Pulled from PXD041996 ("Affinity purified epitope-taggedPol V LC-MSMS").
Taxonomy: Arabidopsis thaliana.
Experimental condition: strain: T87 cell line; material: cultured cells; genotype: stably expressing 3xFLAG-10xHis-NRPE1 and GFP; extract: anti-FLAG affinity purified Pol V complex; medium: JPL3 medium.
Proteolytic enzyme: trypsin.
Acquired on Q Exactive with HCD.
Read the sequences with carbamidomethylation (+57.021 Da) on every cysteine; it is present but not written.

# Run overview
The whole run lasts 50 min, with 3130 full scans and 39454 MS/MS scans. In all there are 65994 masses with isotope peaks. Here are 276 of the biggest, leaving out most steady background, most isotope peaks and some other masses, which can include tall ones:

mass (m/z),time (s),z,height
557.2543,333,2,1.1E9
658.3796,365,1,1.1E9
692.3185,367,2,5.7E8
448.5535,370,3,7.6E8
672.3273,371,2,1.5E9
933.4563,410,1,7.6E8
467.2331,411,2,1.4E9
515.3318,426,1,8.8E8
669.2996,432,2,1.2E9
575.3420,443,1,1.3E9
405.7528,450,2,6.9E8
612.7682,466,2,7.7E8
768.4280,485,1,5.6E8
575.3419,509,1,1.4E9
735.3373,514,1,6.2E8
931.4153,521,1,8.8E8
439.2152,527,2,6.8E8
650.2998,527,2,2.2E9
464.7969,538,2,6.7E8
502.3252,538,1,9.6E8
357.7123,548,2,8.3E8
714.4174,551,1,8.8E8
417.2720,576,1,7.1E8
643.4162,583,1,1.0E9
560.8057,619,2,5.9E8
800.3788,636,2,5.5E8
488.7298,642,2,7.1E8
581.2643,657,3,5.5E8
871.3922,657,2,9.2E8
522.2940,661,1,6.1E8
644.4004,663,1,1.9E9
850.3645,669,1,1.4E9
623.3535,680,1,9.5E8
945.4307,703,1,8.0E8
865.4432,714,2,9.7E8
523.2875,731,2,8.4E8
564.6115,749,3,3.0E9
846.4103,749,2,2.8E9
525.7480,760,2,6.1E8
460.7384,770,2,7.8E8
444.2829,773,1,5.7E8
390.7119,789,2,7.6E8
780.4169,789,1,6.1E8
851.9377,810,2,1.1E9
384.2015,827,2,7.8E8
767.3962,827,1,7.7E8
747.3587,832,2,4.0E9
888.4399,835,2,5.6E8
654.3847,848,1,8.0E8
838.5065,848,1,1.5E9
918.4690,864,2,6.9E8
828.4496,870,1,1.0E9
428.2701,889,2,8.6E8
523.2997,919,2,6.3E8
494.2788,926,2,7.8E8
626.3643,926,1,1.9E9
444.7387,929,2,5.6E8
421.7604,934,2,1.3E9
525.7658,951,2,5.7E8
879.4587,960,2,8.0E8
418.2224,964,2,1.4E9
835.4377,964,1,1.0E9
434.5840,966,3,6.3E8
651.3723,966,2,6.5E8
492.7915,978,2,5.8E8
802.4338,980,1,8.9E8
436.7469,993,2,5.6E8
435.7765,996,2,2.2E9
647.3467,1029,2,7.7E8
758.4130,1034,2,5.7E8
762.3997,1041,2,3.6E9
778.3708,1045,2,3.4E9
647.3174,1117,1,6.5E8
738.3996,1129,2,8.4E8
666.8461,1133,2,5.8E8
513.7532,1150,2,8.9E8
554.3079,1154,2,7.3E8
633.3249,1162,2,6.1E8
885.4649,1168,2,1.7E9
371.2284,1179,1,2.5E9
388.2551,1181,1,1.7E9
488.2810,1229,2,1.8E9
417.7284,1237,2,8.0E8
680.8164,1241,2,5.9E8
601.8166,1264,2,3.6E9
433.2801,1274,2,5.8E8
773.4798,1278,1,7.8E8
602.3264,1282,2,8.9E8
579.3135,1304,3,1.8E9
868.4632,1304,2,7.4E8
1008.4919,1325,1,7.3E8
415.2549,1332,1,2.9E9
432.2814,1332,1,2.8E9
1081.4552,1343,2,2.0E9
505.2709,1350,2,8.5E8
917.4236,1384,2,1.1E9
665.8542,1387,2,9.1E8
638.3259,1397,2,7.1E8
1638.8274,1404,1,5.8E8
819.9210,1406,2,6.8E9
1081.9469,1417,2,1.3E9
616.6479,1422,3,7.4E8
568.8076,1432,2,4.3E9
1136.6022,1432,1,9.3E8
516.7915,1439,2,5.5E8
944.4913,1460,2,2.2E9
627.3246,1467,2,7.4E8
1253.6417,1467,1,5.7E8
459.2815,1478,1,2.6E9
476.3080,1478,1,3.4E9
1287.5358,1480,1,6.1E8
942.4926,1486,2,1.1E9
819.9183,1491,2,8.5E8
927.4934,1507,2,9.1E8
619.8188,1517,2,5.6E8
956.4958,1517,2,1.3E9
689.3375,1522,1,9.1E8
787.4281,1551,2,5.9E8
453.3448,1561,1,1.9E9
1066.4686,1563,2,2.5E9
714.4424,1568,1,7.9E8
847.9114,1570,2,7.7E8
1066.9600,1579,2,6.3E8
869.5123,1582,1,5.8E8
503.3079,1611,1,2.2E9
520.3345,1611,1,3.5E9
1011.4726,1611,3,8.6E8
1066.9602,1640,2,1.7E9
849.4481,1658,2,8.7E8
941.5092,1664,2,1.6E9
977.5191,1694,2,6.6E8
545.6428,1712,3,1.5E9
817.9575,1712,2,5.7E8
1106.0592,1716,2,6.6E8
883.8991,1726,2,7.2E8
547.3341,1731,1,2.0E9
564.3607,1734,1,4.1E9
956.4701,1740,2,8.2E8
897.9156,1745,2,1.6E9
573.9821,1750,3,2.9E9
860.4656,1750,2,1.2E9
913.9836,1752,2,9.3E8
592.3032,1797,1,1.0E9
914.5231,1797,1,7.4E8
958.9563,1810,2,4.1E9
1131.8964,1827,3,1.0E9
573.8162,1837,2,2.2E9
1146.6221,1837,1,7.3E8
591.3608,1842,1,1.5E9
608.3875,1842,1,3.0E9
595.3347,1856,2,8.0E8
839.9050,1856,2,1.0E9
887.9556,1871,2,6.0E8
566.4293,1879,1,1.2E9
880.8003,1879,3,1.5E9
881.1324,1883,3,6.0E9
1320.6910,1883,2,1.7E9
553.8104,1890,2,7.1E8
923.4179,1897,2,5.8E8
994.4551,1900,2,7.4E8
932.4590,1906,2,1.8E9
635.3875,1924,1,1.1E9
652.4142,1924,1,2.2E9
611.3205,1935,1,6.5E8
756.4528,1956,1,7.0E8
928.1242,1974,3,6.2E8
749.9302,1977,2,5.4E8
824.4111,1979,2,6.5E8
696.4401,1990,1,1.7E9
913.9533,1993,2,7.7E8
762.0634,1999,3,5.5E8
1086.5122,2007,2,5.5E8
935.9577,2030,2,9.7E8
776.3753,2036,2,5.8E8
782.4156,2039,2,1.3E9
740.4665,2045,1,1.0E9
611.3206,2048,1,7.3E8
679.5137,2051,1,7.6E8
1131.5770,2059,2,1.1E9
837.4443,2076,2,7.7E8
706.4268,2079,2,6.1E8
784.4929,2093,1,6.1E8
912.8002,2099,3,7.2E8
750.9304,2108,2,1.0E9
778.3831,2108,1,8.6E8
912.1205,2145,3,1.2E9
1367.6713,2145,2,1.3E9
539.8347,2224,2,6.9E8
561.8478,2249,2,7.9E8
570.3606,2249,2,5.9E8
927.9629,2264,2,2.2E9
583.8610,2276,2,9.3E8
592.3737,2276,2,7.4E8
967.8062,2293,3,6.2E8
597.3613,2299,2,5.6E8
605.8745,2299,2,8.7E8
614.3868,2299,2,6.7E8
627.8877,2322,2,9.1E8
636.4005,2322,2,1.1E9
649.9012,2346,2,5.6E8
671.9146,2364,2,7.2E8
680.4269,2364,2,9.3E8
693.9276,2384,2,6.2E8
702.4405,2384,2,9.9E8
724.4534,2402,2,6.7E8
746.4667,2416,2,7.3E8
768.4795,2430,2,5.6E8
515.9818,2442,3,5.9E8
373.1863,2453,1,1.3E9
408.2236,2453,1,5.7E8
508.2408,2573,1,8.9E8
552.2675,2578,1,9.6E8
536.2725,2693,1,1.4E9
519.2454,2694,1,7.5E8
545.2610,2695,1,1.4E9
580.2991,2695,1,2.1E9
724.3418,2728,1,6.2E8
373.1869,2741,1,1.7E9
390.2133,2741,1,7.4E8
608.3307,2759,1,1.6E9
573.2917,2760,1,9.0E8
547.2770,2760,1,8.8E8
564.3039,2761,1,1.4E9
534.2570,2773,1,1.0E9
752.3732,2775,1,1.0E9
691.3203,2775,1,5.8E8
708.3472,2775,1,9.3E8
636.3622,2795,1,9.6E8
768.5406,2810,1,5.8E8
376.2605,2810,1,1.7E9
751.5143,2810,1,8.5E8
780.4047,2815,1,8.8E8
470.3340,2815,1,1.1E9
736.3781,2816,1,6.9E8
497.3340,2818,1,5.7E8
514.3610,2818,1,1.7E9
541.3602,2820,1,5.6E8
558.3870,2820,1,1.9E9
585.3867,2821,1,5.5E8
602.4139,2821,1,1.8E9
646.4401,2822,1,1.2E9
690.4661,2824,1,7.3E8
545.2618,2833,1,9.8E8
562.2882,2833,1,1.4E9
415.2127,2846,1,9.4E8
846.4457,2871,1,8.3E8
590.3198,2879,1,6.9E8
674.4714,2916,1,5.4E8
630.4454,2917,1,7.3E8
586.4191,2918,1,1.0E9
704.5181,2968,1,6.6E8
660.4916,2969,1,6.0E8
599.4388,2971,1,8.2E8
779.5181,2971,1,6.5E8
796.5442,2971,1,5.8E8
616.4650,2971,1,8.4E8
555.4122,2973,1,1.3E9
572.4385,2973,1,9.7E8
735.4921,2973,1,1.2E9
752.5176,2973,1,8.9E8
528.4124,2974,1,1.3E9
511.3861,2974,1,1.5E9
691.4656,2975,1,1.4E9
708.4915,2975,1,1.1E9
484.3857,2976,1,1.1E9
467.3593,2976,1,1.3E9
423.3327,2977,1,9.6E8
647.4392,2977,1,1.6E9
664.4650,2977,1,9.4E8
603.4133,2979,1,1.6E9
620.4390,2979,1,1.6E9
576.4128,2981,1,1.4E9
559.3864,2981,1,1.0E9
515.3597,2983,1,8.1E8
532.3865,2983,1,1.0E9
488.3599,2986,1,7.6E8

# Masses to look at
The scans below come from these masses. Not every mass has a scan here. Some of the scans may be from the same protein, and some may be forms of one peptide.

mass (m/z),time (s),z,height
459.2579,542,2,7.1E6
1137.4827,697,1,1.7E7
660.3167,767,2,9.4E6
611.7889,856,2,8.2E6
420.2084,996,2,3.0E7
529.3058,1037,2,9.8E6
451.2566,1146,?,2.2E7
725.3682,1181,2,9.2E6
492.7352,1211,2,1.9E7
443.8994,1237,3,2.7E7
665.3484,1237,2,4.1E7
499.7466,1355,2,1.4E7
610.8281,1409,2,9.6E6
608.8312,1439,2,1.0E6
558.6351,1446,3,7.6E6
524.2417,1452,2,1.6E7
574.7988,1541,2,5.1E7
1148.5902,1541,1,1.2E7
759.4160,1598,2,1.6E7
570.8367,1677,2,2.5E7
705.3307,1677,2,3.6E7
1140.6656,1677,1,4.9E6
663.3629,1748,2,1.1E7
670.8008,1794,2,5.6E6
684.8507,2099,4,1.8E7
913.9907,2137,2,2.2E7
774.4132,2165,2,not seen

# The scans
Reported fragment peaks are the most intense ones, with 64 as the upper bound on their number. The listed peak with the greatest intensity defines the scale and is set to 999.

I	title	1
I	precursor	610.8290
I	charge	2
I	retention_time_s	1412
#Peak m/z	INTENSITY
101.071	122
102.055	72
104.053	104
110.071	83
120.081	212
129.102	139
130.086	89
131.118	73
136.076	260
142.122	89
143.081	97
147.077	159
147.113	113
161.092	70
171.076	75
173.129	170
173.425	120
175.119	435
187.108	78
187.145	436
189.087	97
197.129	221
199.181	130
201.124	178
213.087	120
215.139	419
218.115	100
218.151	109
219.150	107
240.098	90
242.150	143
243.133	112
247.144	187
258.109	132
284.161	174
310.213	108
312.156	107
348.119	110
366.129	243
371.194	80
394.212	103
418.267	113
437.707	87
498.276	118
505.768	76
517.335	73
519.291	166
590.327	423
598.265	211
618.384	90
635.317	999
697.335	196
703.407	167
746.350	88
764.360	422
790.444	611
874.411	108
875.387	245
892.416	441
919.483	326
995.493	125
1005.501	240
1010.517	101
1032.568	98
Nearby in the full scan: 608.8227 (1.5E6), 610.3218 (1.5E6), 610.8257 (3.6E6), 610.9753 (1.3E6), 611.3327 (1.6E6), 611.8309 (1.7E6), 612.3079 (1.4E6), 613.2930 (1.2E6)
Plausible peptides:
- STLESLASSAVR [99%]
From: a variant or close relative of Pyruvate kinase (MAH20.13, Q9FNN1)
Peak assignments:
| m/z | ion |
|---|---|
| 790.444 | y8 |
| 175.119 | y1 |
| 590.327 | y6 |
| 919.483 | y9 |
| 284.161 | b3-18 |
| 703.407 | y7 |
| 519.291 | y5 |
| 1032.568 | y10 |
| 189.087 | b2 |
| 171.076 | b2-18 |
| 102.055 | imm. E |
| 161.092 | a2 |

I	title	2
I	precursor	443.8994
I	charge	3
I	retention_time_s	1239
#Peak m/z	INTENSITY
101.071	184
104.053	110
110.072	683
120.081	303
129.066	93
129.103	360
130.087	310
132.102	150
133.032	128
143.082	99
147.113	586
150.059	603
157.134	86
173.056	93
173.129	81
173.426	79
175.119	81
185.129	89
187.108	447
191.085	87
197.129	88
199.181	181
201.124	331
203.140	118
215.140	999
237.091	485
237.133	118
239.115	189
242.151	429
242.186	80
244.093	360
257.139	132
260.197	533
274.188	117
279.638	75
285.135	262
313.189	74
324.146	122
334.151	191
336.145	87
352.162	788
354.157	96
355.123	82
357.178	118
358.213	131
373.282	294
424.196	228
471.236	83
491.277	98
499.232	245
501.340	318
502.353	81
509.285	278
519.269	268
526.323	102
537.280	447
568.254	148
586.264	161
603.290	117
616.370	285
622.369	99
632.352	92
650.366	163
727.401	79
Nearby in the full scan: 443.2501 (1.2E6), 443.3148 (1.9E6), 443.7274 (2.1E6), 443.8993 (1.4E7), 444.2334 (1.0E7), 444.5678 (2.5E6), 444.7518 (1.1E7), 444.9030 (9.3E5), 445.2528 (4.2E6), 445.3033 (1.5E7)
Plausible peptides:
- DVHFSQDGALLK [99%]
From: F14D16.29 (Q9LMB4)
Peak assignments:
| m/z | ion |
|---|---|
| 352.162 | b3 |
| 110.072 | imm. H |
| 147.113 | y1 |
| 260.197 | y2 |
| 187.108 | a2 |
| 242.151 | int GAL |
| 244.093 | int DGA |
| 129.103 | y1-18 |
| 501.340 | y5 |
| 130.087 | y1-17 |
| 120.081 | imm. F |
| 373.282 | y3 |
| 616.370 | y6 |
| 499.232 | b4 |
| 334.151 | b3-18 |
| 101.071 | imm. Q |
| 586.264 | b5 |
| 568.254 | b5-18 |
| 357.178 | int DGAL |
| 471.236 | a4 |
| 242.186 | y2-18 |
| 727.401 | y7-17 |

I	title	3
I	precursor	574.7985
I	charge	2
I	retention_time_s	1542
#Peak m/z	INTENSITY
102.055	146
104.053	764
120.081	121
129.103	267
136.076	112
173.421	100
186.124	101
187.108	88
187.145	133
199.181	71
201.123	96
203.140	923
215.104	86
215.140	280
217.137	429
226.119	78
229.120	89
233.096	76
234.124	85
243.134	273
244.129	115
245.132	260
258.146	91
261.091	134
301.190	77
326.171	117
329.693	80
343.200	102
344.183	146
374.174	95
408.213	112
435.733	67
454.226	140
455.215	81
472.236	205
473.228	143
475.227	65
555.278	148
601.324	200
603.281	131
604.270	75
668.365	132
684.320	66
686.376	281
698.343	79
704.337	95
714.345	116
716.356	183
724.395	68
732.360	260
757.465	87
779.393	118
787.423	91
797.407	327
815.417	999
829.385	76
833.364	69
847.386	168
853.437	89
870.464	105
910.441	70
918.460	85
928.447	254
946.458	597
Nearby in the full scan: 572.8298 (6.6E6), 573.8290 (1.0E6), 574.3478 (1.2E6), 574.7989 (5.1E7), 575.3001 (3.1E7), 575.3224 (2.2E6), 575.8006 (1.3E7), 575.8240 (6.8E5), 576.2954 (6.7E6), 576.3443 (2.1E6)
Plausible peptides:
- VDKETLEMLA [99%]
From: Small ribosomal subunit protein eS17z (RPS17A, P49205) (or a close relative)
Peak assignments:
| m/z | ion |
|---|---|
| 815.417 | b7 |
| 203.140 | y2 |
| 104.053 | imm. M |
| 946.458 | b8 |
| 217.137 | int ML-28 |
| 797.407 | b7-18 |
| 686.376 | b6 |
| 215.140 | int TL |
| 243.134 | int LE |
| 245.132 | int ML |
| 928.447 | b8-18 |
| 555.278 | b5-18 |
| 102.055 | imm. E |
| 344.183 | int ETL |
| 473.228 | int ETLE |
| 454.226 | b4-18 |
| 261.091 | int EM |
| 187.145 | int TL-28 |
| 668.365 | b6-18 |
| 326.171 | b3-17 |
| 244.129 | int DK |
| 408.213 | b7^2 |
| 343.200 | b3 |
| 374.174 | int LEM |
| 787.423 | a7 |
| 258.146 | int KE |
| 187.108 | a2 |
| 215.104 | b2 |
| 918.460 | a8 |
| 455.215 | b4-17 |
| 233.096 | int EM-28 |
| 475.227 | int TLEM |

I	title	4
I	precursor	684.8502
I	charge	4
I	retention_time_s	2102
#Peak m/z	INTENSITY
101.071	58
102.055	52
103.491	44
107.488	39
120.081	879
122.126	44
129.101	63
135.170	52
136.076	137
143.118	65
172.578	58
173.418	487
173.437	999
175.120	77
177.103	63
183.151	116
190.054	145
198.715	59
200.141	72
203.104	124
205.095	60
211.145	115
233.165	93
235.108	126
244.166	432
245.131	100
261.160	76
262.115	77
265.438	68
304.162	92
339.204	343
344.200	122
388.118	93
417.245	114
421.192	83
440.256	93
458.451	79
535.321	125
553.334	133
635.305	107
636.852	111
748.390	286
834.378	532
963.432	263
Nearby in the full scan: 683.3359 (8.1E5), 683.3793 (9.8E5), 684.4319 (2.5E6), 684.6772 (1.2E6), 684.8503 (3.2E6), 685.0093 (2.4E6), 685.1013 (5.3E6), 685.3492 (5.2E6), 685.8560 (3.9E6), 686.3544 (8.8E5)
Plausible peptides: unidentified

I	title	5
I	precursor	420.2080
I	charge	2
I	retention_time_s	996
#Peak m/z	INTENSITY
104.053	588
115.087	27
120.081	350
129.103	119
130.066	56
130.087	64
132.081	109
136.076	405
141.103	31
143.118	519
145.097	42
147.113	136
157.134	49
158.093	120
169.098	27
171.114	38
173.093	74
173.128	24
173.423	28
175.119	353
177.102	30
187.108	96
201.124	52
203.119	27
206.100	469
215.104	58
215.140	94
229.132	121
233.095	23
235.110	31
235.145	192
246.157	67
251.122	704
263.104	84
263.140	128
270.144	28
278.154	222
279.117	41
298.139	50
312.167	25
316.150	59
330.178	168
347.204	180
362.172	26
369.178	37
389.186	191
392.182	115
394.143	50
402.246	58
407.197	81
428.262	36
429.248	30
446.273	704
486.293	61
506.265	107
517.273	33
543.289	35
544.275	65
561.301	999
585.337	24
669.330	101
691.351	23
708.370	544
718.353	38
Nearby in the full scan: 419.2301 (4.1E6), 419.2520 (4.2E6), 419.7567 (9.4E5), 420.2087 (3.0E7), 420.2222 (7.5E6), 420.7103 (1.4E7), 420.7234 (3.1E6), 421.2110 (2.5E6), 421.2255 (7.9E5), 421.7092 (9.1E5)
Plausible peptides:
- MFDVTAR [99%]
From: hypothetical protein (AT9943_LOCUS19623, A0A7G2FBV7) (or a close relative)
Peak assignments:
| m/z | ion |
|---|---|
| 561.301 | y5 |
| 251.122 | a2 |
| 446.273 | y4 |
| 104.053 | imm. M |
| 708.370 | y6 |
| 175.119 | y1 |
| 120.081 | imm. F |
| 347.204 | y3 |
| 330.178 | y3-17 |
| 229.132 | y2-17 |
| 158.093 | y1-17 |
| 187.108 | int DV-28 |
| 263.104 | int FD |
| 173.093 | int TA |
| 246.157 | y2 |
| 544.275 | y5-17 |
| 316.150 | int DVT |
| 215.104 | int DV |
| 201.124 | int VT |
| 394.143 | b3 |
| 298.139 | int DVT-18 |
| 145.097 | int TA-28 |
| 279.117 | b2 |
| 428.262 | y4-18 |
| 543.289 | y5-18 |
| 235.110 | int FD-28 |
| 429.248 | y4-17 |
| 362.172 | int FDV |
| 173.128 | int VT-28 |

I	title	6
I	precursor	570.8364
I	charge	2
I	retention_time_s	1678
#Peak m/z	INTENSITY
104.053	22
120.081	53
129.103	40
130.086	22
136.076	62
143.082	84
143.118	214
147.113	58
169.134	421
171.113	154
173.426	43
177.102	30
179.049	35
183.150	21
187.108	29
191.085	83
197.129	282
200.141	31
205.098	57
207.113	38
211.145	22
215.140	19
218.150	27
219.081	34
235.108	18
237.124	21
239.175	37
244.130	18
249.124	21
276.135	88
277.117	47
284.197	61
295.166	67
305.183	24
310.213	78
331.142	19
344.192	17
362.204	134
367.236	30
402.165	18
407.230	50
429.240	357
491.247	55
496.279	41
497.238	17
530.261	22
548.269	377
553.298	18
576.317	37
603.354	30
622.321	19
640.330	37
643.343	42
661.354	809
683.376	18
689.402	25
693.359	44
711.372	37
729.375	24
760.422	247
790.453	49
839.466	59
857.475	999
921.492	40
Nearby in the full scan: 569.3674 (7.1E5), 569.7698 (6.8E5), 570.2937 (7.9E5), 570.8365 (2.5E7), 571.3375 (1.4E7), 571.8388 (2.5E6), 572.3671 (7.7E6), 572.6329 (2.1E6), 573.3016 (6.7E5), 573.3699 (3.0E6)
Plausible peptides:
- GLIPVLGEGSAK [99%]
From: a variant or close relative of Pyruvate kinase (MAH20.13, Q9FNN1)
Peak assignments:
| m/z | ion |
|---|---|
| 857.475 | y9 |
| 661.354 | y7 |
| 169.134 | int PV-28 |
| 548.269 | y6 |
| 429.240 | y9^2 |
| 197.129 | int PV |
| 760.422 | y8 |
| 143.118 | a2 |
| 171.113 | b2 |
| 362.204 | y4 |
| 310.213 | int IPV |
| 284.197 | b3 |
| 839.466 | y9-18 |
| 147.113 | y1 |
| 491.247 | y5 |
| 643.343 | y7-18 |
| 496.279 | int PVLGE |
| 129.103 | y1-18 |
| 200.141 | y2-18 |
| 367.236 | int PVLG |
| 218.150 | y2 |
| 305.183 | y3 |
| 530.261 | y6-18 |
| 130.086 | y1-17 |
| 211.145 | int IP |
| 183.150 | int IP-28 |
| 553.298 | int PVLGEG |
| 344.192 | y4-18 |

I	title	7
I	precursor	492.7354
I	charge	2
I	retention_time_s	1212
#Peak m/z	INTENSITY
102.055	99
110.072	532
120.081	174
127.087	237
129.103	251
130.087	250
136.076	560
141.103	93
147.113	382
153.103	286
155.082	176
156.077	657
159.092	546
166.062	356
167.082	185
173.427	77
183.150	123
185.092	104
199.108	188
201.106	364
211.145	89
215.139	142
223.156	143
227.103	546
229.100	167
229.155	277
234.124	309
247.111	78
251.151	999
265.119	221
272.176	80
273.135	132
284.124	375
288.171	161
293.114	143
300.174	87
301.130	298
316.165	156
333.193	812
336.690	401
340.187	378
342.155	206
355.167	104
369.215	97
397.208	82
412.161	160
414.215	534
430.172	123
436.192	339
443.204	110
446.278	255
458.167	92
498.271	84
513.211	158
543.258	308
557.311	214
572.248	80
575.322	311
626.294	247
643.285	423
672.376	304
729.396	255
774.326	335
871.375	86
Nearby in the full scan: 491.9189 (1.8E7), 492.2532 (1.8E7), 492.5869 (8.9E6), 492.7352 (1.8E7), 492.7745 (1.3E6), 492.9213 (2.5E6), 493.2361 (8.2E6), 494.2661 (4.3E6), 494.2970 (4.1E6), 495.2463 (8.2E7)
Plausible peptides:
- IPMAETWH [99%]
From: F14D16.29 (Q9LMB4)
Peak assignments:
| m/z | ion |
|---|---|
| 156.077 | y1 |
| 159.092 | imm. W |
| 110.072 | imm. H |
| 643.285 | y5 |
| 436.192 | y7^2 |
| 774.326 | y6 |
| 342.155 | y2 |
| 183.150 | a2 |
| 443.204 | y3 |
| 102.055 | imm. E |
| 211.145 | b2 |
| 871.375 | y7 |
| 572.248 | y4 |

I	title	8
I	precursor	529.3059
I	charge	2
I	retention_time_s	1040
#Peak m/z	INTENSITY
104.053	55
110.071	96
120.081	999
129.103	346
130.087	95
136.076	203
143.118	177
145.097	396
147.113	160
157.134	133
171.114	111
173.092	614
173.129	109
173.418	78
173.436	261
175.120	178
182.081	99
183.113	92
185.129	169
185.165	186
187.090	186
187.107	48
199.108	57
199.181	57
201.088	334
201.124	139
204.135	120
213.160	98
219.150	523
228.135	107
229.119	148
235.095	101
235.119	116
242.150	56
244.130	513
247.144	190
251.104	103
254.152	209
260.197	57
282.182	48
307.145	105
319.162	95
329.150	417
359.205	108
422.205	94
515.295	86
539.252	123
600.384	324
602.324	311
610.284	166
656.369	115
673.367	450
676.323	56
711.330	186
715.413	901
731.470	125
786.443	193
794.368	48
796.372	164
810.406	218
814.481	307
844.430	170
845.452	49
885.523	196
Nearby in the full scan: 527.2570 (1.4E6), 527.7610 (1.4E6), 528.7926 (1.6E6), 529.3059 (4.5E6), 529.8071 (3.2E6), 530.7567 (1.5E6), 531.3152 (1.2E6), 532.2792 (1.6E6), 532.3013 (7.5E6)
Plausible peptides: no confident match

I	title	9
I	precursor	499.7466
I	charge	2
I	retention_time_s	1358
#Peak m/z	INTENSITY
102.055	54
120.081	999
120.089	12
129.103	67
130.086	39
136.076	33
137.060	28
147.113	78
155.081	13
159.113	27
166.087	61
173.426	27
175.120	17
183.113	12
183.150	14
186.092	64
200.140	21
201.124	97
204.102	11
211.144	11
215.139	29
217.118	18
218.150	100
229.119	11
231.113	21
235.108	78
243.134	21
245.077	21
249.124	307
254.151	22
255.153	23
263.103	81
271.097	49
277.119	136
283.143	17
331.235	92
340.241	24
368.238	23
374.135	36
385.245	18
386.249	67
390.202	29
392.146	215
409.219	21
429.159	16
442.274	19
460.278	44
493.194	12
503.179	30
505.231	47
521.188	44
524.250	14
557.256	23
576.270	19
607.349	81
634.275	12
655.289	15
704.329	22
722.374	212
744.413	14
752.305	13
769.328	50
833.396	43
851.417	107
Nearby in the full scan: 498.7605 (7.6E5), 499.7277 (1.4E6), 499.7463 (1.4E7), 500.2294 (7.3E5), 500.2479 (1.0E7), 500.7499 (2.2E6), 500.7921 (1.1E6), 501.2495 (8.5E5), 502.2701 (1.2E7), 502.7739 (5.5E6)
Plausible peptides:
- FEDFELAK [99%]
From: F14D16.29 (Q9LMB4)
Peak assignments:
| m/z | ion |
|---|---|
| 120.081 | imm. F |
| 249.124 | a2 |
| 392.146 | b3 |
| 722.374 | y6 |
| 277.119 | b2 |
| 851.417 | y7 |
| 218.150 | y2 |
| 201.124 | y2-17 |
| 331.235 | y3 |
| 263.103 | int DF |
| 607.349 | y5 |
| 235.108 | int DF-28 |
| 147.113 | y1 |
| 129.103 | y1-18 |
| 102.055 | imm. E |
| 505.231 | int DFEL |
| 521.188 | int EDFE |
| 460.278 | y4 |
| 130.086 | y1-17 |
| 374.135 | b3-18 |
| 215.139 | int EL-28 |
| 390.202 | int FEL |
| 243.134 | int EL |
| 200.140 | y2-18 |
| 245.077 | int ED |

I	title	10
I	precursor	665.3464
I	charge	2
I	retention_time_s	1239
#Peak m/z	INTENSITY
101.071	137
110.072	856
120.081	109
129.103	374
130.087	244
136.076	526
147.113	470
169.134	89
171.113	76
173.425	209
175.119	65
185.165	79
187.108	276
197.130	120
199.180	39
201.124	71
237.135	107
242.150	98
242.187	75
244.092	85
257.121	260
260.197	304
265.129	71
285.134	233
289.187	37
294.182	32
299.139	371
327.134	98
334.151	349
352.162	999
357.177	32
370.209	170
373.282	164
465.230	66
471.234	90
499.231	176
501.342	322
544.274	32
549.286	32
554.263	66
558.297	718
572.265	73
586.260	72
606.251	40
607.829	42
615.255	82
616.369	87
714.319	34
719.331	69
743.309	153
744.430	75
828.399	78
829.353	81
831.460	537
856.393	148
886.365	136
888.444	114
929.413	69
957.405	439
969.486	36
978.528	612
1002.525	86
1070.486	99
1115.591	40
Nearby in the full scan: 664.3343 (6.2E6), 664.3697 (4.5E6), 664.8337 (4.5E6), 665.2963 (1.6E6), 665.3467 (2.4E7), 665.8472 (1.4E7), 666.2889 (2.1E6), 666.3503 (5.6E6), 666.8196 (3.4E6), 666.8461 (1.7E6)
The same neutral mass as scan 2, in a different charge state and at about the same time. Recurring here: scan 2's b3, b4, b5, y1, y2, y3, y5 and y6.
Plausible peptides:
- DVHFSQDGALLK [99%]
From: F14D16.29 (Q9LMB4)
Peak assignments:
| m/z | ion |
|---|---|
| 352.162 | b3 |
| 110.072 | imm. H |
| 558.297 | y10^2 |
| 978.528 | y9 |
| 831.460 | y8 |
| 147.113 | y1 |
| 957.405 | b9 |
| 129.103 | y1-18 |
| 334.151 | b3-18 |
| 501.342 | y5 |
| 260.197 | y2 |
| 187.108 | a2 |
| 130.087 | y1-17 |
| 285.134 | int HF |
| 499.231 | b4 |
| 373.282 | y3 |
| 101.071 | imm. Q |
| 886.365 | b8 |
| 120.081 | imm. F |
| 237.135 | int VH |
| 1070.486 | b10 |
| 242.150 | int GAL |
| 471.234 | a4 |
| 616.369 | y6 |
| 244.092 | int QD |
| 829.353 | b7 |
| 744.430 | y7 |
| 242.187 | y2-18 |
| 586.260 | b5 |
| 929.413 | a9 |
| 607.829 | y11^2 |
| 1115.591 | y10 |
| 714.319 | b6 |
| 549.286 | y10-18^2 |
| 357.177 | int DGAL |

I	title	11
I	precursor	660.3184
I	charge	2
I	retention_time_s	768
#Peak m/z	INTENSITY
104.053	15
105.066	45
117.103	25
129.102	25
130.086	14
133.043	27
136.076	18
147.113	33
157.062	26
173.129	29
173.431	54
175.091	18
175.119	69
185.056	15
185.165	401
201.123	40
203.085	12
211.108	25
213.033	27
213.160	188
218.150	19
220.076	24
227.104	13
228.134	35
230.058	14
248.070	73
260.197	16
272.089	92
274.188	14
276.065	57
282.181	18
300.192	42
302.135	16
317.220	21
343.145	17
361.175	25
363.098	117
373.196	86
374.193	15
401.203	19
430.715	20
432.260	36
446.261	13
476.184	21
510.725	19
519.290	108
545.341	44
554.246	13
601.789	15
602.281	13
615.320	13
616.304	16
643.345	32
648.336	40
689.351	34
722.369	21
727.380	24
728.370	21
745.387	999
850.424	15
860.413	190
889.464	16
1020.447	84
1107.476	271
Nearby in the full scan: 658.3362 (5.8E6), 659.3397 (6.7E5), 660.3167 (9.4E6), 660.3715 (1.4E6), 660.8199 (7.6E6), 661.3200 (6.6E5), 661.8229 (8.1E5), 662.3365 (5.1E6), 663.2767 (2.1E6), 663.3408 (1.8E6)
Plausible peptides:
- VLSCDPESGTVR [99%]
From: Pyruvate kinase (MAH20.13, Q9FNN1)
Peak assignments:
| m/z | ion |
|---|---|
| 745.387 | y7 |
| 185.165 | a2 |
| 1107.476 | y10 |
| 860.413 | y8 |
| 213.160 | b2 |
| 363.098 | int SCD |
| 519.290 | y5 |
| 373.196 | y7^2 |
| 1020.447 | y9 |
| 248.070 | int SC |
| 175.119 | y1 |
| 276.065 | int CD |
| 300.192 | b3 |
| 201.123 | int LS |
| 648.336 | y6 |
| 432.260 | y4 |
| 173.129 | int LS-28 |
| 133.043 | imm. C(cam) |
| 220.076 | int SC-28 |
| 727.380 | y7-18 |
| 476.184 | int LSCD |
| 430.715 | y8^2 |
| 510.725 | y9^2 |
| 282.181 | b3-18 |
| 230.058 | int SC-18 |
| 274.188 | y2 |
| 227.104 | int PE |
| 554.246 | y10^2 |

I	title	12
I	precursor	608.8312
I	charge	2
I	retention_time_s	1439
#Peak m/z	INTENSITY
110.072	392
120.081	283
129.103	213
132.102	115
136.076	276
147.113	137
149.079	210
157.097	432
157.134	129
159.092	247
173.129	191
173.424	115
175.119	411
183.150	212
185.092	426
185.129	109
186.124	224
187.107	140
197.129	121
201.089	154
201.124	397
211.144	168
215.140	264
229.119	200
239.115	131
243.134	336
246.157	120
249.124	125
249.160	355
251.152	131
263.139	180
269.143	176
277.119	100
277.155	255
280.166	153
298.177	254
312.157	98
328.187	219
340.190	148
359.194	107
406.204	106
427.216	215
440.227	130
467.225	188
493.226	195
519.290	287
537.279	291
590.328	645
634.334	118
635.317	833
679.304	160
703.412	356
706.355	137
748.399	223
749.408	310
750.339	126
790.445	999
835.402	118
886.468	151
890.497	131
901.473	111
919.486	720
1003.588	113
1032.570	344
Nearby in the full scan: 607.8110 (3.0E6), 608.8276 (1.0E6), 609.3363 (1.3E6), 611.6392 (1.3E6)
Plausible peptides:
- SPLESLASSAVR [99%]
From: Pyruvate kinase (MAH20.13, Q9FNN1)
Peak assignments:
| m/z | ion |
|---|---|
| 790.445 | y8 |
| 919.486 | y9 |
| 590.328 | y6 |
| 157.097 | a2 |
| 185.092 | b2 |
| 175.119 | y1 |
| 703.412 | y7 |
| 1032.570 | y10 |
| 519.290 | y5 |
| 298.177 | b3 |
| 427.216 | b4 |
| 280.166 | b3-18 |
| 340.190 | int PLE |
| 901.473 | y9-18 |
| 359.194 | int SLAS |

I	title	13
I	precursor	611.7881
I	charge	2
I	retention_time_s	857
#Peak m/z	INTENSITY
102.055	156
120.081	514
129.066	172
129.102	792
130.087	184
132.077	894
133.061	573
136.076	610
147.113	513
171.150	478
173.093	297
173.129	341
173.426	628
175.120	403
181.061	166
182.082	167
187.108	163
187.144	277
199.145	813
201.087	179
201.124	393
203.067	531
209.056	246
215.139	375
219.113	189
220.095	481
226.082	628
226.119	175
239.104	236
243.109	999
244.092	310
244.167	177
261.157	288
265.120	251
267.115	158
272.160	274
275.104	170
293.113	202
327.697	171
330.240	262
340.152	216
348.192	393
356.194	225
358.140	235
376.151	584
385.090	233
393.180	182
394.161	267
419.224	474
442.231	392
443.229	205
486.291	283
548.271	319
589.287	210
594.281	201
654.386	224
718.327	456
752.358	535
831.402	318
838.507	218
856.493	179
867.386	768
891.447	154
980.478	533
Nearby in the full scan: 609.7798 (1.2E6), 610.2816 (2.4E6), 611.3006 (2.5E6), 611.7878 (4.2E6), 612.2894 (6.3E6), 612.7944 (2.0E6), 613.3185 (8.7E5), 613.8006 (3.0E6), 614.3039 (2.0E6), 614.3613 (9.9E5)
Plausible peptides:
- NQLDGFEASNK [99%]
From: hypothetical protein (AT9943_LOCUS19623, A0A7G2FBV7) (or a close relative)
Peak assignments:
| m/z | ion |
|---|---|
| 243.109 | b2 |
| 129.102 | y1-18 |
| 867.386 | y8 |
| 226.082 | b2-17 |
| 752.358 | y7 |
| 980.478 | y9 |
| 120.081 | imm. F |
| 147.113 | y1 |
| 419.224 | y4 |
| 348.192 | y3 |
| 548.271 | y5 |
| 261.157 | y2 |
| 356.194 | b3 |
| 130.087 | y1-17 |
| 102.055 | imm. E |

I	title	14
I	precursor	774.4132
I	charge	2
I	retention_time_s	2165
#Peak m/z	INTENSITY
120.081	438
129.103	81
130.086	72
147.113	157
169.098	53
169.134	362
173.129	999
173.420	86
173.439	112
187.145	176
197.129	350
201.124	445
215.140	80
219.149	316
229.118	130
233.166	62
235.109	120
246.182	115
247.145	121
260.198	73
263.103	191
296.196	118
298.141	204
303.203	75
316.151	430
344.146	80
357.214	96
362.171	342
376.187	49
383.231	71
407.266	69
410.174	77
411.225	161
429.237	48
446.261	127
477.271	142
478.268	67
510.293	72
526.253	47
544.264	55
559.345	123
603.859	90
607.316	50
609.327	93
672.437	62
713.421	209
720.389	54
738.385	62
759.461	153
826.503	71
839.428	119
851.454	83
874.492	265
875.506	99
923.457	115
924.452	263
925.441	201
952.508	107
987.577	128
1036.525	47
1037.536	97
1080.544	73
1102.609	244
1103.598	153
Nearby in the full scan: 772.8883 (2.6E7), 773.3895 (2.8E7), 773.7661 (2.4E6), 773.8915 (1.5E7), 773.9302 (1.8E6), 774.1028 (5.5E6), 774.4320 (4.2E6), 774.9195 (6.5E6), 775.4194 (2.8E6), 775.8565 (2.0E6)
Plausible peptides:
- PVVTATQMLESMIK [90%]
From: Pyruvate kinase (MAH20.13, Q9FNN1)
Peak assignments:
| m/z | ion |
|---|---|
| 169.134 | a2 |
| 197.129 | b2 |
| 147.113 | y1 |
| 296.196 | b3 |
| 129.103 | y1-18 |
| 1080.544 | y9 |
| 260.198 | y2 |
| 130.086 | y1-17 |
| 478.268 | y4 |
| 720.389 | y6 |
| 607.316 | y5 |

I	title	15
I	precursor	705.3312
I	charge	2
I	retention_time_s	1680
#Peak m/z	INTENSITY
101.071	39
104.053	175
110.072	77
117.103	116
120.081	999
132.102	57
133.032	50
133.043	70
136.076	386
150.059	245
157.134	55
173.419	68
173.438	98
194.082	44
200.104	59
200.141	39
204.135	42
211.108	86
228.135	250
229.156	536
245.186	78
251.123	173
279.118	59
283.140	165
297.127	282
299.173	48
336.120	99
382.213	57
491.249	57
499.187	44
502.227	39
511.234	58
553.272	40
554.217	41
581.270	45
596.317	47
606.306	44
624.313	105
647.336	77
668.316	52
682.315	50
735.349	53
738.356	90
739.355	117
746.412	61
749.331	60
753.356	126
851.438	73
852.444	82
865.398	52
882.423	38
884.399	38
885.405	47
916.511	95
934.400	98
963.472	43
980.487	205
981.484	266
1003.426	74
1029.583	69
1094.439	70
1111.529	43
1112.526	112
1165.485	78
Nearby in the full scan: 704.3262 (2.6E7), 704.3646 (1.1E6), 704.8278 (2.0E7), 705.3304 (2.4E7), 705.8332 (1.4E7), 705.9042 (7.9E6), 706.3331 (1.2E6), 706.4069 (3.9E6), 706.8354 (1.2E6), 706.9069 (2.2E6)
Plausible peptides:
- DGYYIHGQCAII [85%]
- other [15%]
From: hypothetical protein (AT9943_LOCUS19623, A0A7G2FBV7) (or a close relative)
Peak assignments:
| m/z | ion |
|---|---|
| 136.076 | imm. Y |
| 336.120 | b3 |
| 934.400 | b8 |
| 245.186 | y2 |
| 1165.485 | b10 |
| 110.072 | imm. H |
| 1094.439 | b9 |
| 133.043 | imm. C(cam) |
| 749.331 | b6 |
| 132.102 | y1 |
| 499.187 | b4 |
| 101.071 | imm. Q |

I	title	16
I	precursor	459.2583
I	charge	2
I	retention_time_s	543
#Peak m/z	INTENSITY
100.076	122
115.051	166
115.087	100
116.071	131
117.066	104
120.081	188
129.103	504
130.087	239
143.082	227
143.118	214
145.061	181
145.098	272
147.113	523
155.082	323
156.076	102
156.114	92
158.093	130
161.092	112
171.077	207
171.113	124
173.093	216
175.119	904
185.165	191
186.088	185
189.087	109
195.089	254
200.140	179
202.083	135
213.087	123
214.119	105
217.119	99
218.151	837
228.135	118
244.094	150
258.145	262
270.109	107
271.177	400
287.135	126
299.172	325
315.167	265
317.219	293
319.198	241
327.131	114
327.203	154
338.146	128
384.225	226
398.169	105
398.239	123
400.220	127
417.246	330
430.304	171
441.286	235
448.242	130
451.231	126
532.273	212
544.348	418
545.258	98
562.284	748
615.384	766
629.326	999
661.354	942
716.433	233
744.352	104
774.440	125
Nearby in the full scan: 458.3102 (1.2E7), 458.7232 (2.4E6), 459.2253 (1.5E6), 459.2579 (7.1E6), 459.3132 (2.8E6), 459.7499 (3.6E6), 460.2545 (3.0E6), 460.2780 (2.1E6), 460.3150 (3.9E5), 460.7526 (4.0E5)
Plausible peptides:
- GGSTANLVAK [99%]
From: Pyruvate kinase (MAH20.13, Q9FNN1)
Peak assignments:
| m/z | ion |
|---|---|
| 218.151 | y2 |
| 615.384 | y6 |
| 147.113 | y1 |
| 129.103 | y1-18 |
| 544.348 | y5 |
| 299.172 | int ANL |
| 317.219 | y3 |
| 130.087 | y1-17 |
| 716.433 | y7 |
| 200.140 | y2-18 |
| 430.304 | y4 |
| 115.051 | b2 |
| 327.203 | int NLV |
| 202.083 | b3 |
| 400.220 | int TANL |
| 287.135 | int TAN |
| 398.239 | int ANLV |

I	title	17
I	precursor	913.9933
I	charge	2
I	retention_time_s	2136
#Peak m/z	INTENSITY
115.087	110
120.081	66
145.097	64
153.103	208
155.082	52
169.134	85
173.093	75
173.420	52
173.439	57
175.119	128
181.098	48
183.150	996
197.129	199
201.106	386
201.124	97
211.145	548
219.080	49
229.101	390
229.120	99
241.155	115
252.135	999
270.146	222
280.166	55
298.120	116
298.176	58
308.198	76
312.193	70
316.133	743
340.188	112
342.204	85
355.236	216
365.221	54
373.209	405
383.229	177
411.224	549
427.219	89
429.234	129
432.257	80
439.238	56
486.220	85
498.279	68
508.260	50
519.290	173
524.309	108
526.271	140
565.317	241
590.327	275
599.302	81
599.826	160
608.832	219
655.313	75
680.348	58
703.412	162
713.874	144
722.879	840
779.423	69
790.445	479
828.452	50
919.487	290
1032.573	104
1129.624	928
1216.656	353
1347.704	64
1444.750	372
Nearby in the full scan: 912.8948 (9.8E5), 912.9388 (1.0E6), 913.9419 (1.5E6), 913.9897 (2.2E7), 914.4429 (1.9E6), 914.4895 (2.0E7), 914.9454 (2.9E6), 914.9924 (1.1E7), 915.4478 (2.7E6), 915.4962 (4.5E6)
Relative to scan 12, the neutral mass is about 610.32 Da heavier. Shared peaks include that scan's y1, y5, y6, y7, y8, y9 and y10.
Plausible peptides:
- ATPLPMSPLESLASSAVR [99%]
From: Pyruvate kinase (MAH20.13, Q9FNN1)
Peak assignments:
| m/z | ion |
|---|---|
| 252.135 | b3-18 |
| 183.150 | int PL-28 |
| 1129.624 | y11 |
| 722.879 | y14^2 |
| 316.133 | int PMS |
| 211.145 | int PL |
| 790.445 | y8 |
| 229.101 | int PM |
| 201.106 | int PM-28 |
| 1444.750 | y14 |
| 1216.656 | y12 |
| 919.487 | y9 |
| 590.327 | y6 |
| 565.317 | y11^2 |
| 270.146 | b3 |
| 608.832 | y12^2 |
| 355.236 | a4 |
| 383.229 | b4 |
| 519.290 | y5 |
| 703.412 | y7 |
| 599.826 | y12-18^2 |
| 713.874 | y14-18^2 |
| 526.271 | int PLPMS |
| 175.119 | y1 |
| 340.188 | int PLE |
| 1032.573 | y10 |
| 201.124 | int SL |
| 427.219 | int SPLE |
| 432.257 | y4 |
| 308.198 | int PLP |
| 173.093 | b2 |
| 655.313 | int PMSPLE |
| 312.193 | int TPL |
| 779.423 | y15^2 |
| 1347.704 | y13 |
| 145.097 | a2 |
| 298.176 | int SPL |
| 680.348 | b7-18 |
| 439.238 | int PLPM |
| 280.166 | int SPL-18 |
| 365.221 | b4-18 |
| 155.082 | b2-18 |
| 219.080 | int MS |

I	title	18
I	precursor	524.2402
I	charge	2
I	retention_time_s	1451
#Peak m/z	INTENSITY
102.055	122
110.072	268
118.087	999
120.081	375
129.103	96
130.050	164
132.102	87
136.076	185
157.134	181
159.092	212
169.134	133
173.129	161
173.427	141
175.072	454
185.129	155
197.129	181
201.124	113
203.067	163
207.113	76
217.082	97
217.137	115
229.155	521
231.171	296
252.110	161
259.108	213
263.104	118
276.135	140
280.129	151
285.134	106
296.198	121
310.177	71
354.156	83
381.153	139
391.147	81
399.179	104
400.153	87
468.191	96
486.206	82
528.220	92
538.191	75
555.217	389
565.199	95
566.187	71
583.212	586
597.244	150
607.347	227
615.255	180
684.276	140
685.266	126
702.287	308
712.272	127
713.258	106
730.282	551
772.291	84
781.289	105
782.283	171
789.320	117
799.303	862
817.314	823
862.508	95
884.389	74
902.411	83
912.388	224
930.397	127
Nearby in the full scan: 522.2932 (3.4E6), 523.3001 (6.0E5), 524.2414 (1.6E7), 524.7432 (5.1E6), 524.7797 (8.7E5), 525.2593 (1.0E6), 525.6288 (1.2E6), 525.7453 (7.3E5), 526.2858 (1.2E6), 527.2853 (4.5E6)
Plausible peptides:
- DSENHFSLV [98%]
From: F14D16.29 (Q9LMB4)
Peak assignments:
| m/z | ion |
|---|---|
| 118.087 | y1 |
| 799.303 | b7-18 |
| 817.314 | b7 |
| 583.212 | b5 |
| 730.282 | b6 |
| 175.072 | a2 |
| 555.217 | a5 |
| 120.081 | imm. F |
| 702.287 | a6 |
| 231.171 | y2 |
| 110.072 | imm. H |
| 912.388 | b8-18 |
| 203.067 | b2 |
| 173.129 | int SL-28 |
| 252.110 | int NH |
| 381.153 | int ENH |
| 930.397 | b8 |
| 712.272 | b6-18 |
| 102.055 | imm. E |
| 789.320 | a7 |
| 201.124 | int SL |
| 713.258 | b6-17 |
| 285.134 | int HF |
| 399.179 | int NHF |
| 217.082 | int SE |
| 565.199 | b5-18 |
| 528.220 | int ENHF |
| 400.153 | b7-18^2 |
| 566.187 | b5-17 |

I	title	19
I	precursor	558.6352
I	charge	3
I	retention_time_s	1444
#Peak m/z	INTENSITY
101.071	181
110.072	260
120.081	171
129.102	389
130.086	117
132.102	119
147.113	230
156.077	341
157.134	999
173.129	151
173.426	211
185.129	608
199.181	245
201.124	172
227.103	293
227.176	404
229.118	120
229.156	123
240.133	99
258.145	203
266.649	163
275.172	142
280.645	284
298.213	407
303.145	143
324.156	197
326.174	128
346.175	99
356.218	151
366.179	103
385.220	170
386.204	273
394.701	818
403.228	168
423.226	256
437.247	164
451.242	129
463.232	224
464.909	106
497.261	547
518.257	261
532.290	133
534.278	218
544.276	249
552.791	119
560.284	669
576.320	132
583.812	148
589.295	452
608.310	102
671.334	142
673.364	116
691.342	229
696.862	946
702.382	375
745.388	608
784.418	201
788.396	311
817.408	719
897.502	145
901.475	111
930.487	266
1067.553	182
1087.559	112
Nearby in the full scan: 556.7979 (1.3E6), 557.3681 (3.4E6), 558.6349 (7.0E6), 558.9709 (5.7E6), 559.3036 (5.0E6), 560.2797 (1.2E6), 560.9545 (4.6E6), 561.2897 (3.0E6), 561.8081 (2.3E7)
Plausible peptides:
- LAPPEVHIDIADQQK [99%]
From: hypothetical protein (AT9943_LOCUS19623, A0A7G2FBV7)
Peak assignments:
| m/z | ion |
|---|---|
| 157.134 | a2 |
| 696.862 | y12^2 |
| 817.408 | y7 |
| 560.284 | int PPEVH |
| 745.388 | y13^2 |
| 185.129 | b2 |
| 497.261 | y13^3 |
| 589.295 | y5 |
| 129.102 | y1-18 |
| 702.382 | y6 |
| 227.103 | int PE |
| 386.204 | y3-17 |
| 930.487 | y8 |
| 518.257 | y4 |
| 110.072 | imm. H |
| 423.226 | int PPEV |
| 147.113 | y1 |
| 691.342 | int PEVHID |
| 463.232 | int PEVH |
| 534.278 | y9^2 |
| 258.145 | y2-17 |
| 324.156 | int PPE |
| 1067.553 | y9 |
| 101.071 | imm. Q |
| 201.124 | int EV-28 |
| 385.220 | y3-18 |
| 403.228 | y3 |
| 583.812 | y10^2 |
| 275.172 | y2 |
| 326.174 | int PEV |
| 229.118 | int EV |
| 130.086 | y1-17 |
| 673.364 | int PPEVHI |
| 464.909 | y12^3 |
| 366.179 | int EVH |

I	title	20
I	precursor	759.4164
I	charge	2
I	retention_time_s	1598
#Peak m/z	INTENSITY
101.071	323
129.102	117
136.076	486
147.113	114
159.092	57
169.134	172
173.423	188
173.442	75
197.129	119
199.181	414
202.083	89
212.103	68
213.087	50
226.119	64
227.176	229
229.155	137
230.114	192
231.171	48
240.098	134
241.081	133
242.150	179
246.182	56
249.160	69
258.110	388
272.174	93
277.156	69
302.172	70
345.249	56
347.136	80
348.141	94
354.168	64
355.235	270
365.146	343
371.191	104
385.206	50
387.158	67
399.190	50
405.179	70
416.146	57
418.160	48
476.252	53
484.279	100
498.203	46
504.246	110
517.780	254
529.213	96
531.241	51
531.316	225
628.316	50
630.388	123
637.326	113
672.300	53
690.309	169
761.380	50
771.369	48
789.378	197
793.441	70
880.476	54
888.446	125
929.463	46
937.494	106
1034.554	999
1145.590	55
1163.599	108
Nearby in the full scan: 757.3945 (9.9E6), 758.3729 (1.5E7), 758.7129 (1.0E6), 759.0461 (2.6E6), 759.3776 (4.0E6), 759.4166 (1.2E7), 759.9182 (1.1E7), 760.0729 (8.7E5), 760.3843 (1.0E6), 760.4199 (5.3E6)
Plausible peptides:
- LLQEPGSYVGEVVK [99%]
From: hypothetical protein (AT9943_LOCUS19623, A0A7G2FBV7) (or a close relative)
Peak assignments:
| m/z | ion |
|---|---|
| 1034.554 | y10 |
| 136.076 | imm. Y |
| 199.181 | a2 |
| 258.110 | int QE |
| 101.071 | imm. Q |
| 355.235 | b3 |
| 517.780 | y10^2 |
| 227.176 | b2 |
| 531.316 | y5 |
| 230.114 | int QE-28 |
| 242.150 | int LQ |
| 229.155 | y2-17 |
| 240.098 | int QE-18 |
| 888.446 | b8 |
| 630.388 | y6 |
| 129.102 | y1-18 |
| 147.113 | y1 |
| 637.326 | y12-18^2 |
| 504.246 | int PGSYV |
| 1163.599 | y11 |
| 937.494 | y9 |
| 371.191 | int LQE |
| 484.279 | b4 |
| 405.179 | int PGSY |
| 793.441 | y7 |
| 345.249 | y3 |
| 246.182 | y2 |
| 1145.590 | y11-18 |
| 880.476 | y8 |
| 385.206 | int VGEV |

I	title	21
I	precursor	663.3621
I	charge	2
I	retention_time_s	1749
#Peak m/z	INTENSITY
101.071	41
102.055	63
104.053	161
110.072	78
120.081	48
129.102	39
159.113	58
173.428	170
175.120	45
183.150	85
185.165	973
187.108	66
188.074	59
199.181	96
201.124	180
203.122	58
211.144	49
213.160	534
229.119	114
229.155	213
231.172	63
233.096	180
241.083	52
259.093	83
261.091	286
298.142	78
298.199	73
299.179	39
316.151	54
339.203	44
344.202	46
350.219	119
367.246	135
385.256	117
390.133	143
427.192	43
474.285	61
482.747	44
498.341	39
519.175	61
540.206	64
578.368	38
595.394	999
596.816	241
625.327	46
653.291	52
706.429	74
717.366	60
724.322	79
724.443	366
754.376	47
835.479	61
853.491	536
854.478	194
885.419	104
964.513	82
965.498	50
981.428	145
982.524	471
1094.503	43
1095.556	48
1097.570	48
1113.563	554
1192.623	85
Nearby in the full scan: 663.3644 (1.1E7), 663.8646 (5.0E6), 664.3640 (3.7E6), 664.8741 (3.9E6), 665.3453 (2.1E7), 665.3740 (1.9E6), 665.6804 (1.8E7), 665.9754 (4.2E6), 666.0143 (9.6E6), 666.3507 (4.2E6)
Plausible peptides:
- LVMEEEPLRPL [99%]
From: Arginase 1, mitochondrial (ARGAH1, P46637) (or a close relative)
Peak assignments:
| m/z | ion |
|---|---|
| 595.394 | y5 |
| 185.165 | a2 |
| 1113.563 | y9 |
| 213.160 | b2 |
| 982.524 | y8 |
| 724.443 | y6 |
| 261.091 | int ME |
| 229.155 | y2 |
| 233.096 | int ME-28 |
| 104.053 | imm. M |
| 390.133 | int MEE |
| 367.246 | y3-18 |
| 385.256 | y3 |
| 259.093 | int EE |
| 964.513 | y8-18 |
| 706.429 | y6-18 |
| 298.199 | y5^2 |
| 102.055 | imm. E |
| 519.175 | int MEEE |
| 241.083 | int EE-18 |
| 965.498 | y8-17 |
| 211.144 | y2-18 |
| 1097.570 | b9 |
| 1095.556 | y9-18 |
| 344.202 | b3 |
| 498.341 | y4 |
| 578.368 | y5-17 |

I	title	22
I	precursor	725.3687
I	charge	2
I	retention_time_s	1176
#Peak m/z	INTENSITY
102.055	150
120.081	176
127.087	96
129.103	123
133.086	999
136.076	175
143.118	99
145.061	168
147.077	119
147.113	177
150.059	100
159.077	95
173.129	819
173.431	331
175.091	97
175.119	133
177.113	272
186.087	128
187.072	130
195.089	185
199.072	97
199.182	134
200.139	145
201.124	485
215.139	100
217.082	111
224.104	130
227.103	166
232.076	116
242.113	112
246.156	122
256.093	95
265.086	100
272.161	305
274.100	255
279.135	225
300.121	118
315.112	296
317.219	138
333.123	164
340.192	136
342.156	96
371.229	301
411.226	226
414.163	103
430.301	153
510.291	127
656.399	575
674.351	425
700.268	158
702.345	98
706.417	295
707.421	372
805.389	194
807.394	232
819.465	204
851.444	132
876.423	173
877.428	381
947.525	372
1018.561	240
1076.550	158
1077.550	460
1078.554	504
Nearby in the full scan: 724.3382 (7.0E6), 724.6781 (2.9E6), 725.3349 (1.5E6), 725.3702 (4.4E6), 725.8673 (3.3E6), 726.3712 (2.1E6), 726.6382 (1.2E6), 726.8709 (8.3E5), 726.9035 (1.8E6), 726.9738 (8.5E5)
Plausible peptides:
- SGESAAGAYPEIAVK [99%]
From: Pyruvate kinase (MAH20.13, Q9FNN1)
Peak assignments:
| m/z | ion |
|---|---|
| 656.399 | y6 |
| 947.525 | y9 |
| 1018.561 | y10 |
| 819.465 | y7 |
| 147.113 | y1 |
| 136.076 | imm. Y |
| 145.061 | b2 |
| 430.301 | y4 |
| 102.055 | imm. E |
| 317.219 | y3 |
| 129.103 | y1-18 |
| 414.163 | b5-18 |
| 256.093 | b3-18 |

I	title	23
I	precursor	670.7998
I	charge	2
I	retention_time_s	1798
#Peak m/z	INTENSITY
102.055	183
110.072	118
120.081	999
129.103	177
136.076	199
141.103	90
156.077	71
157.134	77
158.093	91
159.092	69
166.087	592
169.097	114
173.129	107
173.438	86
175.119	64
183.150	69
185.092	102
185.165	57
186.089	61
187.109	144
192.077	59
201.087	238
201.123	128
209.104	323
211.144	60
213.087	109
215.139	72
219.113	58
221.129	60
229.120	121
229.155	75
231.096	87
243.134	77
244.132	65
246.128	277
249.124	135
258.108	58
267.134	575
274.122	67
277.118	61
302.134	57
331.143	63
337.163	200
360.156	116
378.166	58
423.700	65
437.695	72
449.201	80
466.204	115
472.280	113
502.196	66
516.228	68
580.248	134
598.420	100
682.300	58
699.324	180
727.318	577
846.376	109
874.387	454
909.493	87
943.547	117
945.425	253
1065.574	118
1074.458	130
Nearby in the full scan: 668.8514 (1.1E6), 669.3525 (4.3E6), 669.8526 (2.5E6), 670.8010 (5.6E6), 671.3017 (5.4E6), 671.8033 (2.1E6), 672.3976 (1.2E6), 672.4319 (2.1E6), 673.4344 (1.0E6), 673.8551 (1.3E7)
Plausible peptides:
- AHQEGGFFAETF [99%]
From: F14D16.29 (Q9LMB4)
Peak assignments:
| m/z | ion |
|---|---|
| 120.081 | imm. F |
| 166.087 | y1 |
| 727.318 | b7 |
| 267.134 | y2 |
| 874.387 | b8 |
| 209.104 | b2 |
| 945.425 | b9 |
| 201.087 | int AE |
| 337.163 | b3 |
| 102.055 | imm. E |
| 699.324 | a7 |
| 249.124 | y2-18 |
| 580.248 | b6 |
| 1074.458 | b10 |
| 110.072 | imm. H |
| 466.204 | b4 |
| 213.087 | int ET-18 |
| 231.096 | int ET |
| 449.201 | y4-18 |
| 437.695 | b8^2 |
| 258.108 | int QE |
| 219.113 | int FA |
| 378.166 | y3-18 |
| 302.134 | int AET |

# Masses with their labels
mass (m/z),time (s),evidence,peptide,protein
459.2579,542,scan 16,GGSTANLVAK,MAH20.13
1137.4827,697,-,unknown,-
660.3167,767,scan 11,VLSCDPESGTVR,MAH20.13
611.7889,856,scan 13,NQLDGFEASNK,hypothetical protein (A0A7G2FBV7) (or a close relative)
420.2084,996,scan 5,MFDVTAR,hypothetical protein (A0A7G2FBV7) (or a close relative)
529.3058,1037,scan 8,unknown,-
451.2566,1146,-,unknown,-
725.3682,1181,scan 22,SGESAAGAYPEIAVK,MAH20.13
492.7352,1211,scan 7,IPMAETWH,F14D16.29 (Q9LMB4)
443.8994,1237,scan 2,DVHFSQDGALLK,F14D16.29 (Q9LMB4)
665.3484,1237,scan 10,DVHFSQDGALLK,F14D16.29 (Q9LMB4)
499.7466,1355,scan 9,FEDFELAK,F14D16.29 (Q9LMB4)
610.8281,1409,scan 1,STLESLASSAVR,a variant or close relative of MAH20.13
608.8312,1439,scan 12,SPLESLASSAVR,MAH20.13
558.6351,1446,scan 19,LAPPEVHIDIADQQK,hypothetical protein (A0A7G2FBV7)
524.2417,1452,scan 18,DSENHFSLV,F14D16.29 (Q9LMB4)
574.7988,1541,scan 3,VDKETLEMLA,RPS17A (or a close relative)
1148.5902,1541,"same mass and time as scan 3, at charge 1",VDKETLEMLA,RPS17A (or a close relative)
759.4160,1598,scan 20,LLQEPGSYVGEVVK,hypothetical protein (A0A7G2FBV7) (or a close relative)
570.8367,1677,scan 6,GLIPVLGEGSAK,a variant or close relative of MAH20.13
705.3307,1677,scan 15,DGYYIHGQCAII,hypothetical protein (A0A7G2FBV7) (or a close relative)
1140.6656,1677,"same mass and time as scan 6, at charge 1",GLIPVLGEGSAK,a variant or close relative of MAH20.13
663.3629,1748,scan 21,LVMEEEPLRPL,ARGAH1 (or a close relative)
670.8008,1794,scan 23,AHQEGGFFAETF,F14D16.29 (Q9LMB4)
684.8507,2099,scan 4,unknown,-
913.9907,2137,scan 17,ATPLPMSPLESLASSAVR,MAH20.13
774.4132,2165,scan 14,PVVTATQMLESMIK,MAH20.13

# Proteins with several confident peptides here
- Scans 1, 6, 11, 12, 14, 16, 17 and 22: 8 peptides of Pyruvate kinase (MAH20.13, Q9FNN1) or of its close relatives.
- Scans 2, 7, 9, 10, 18 and 23: 5 peptides of F14D16.29 (Q9LMB4). These scans cover residues 19-30, 76-83, 134-145, 150-158 and 168-175 of its 197 residues.
- Scans 5, 13, 15, 19 and 20: 5 peptides of hypothetical protein (AT9943_LOCUS19623, A0A7G2FBV7). These scans cover residues 77-90, 270-280, 479-497 and 584-598 of its 620 residues. 4 of the peptides could also come from a close relative.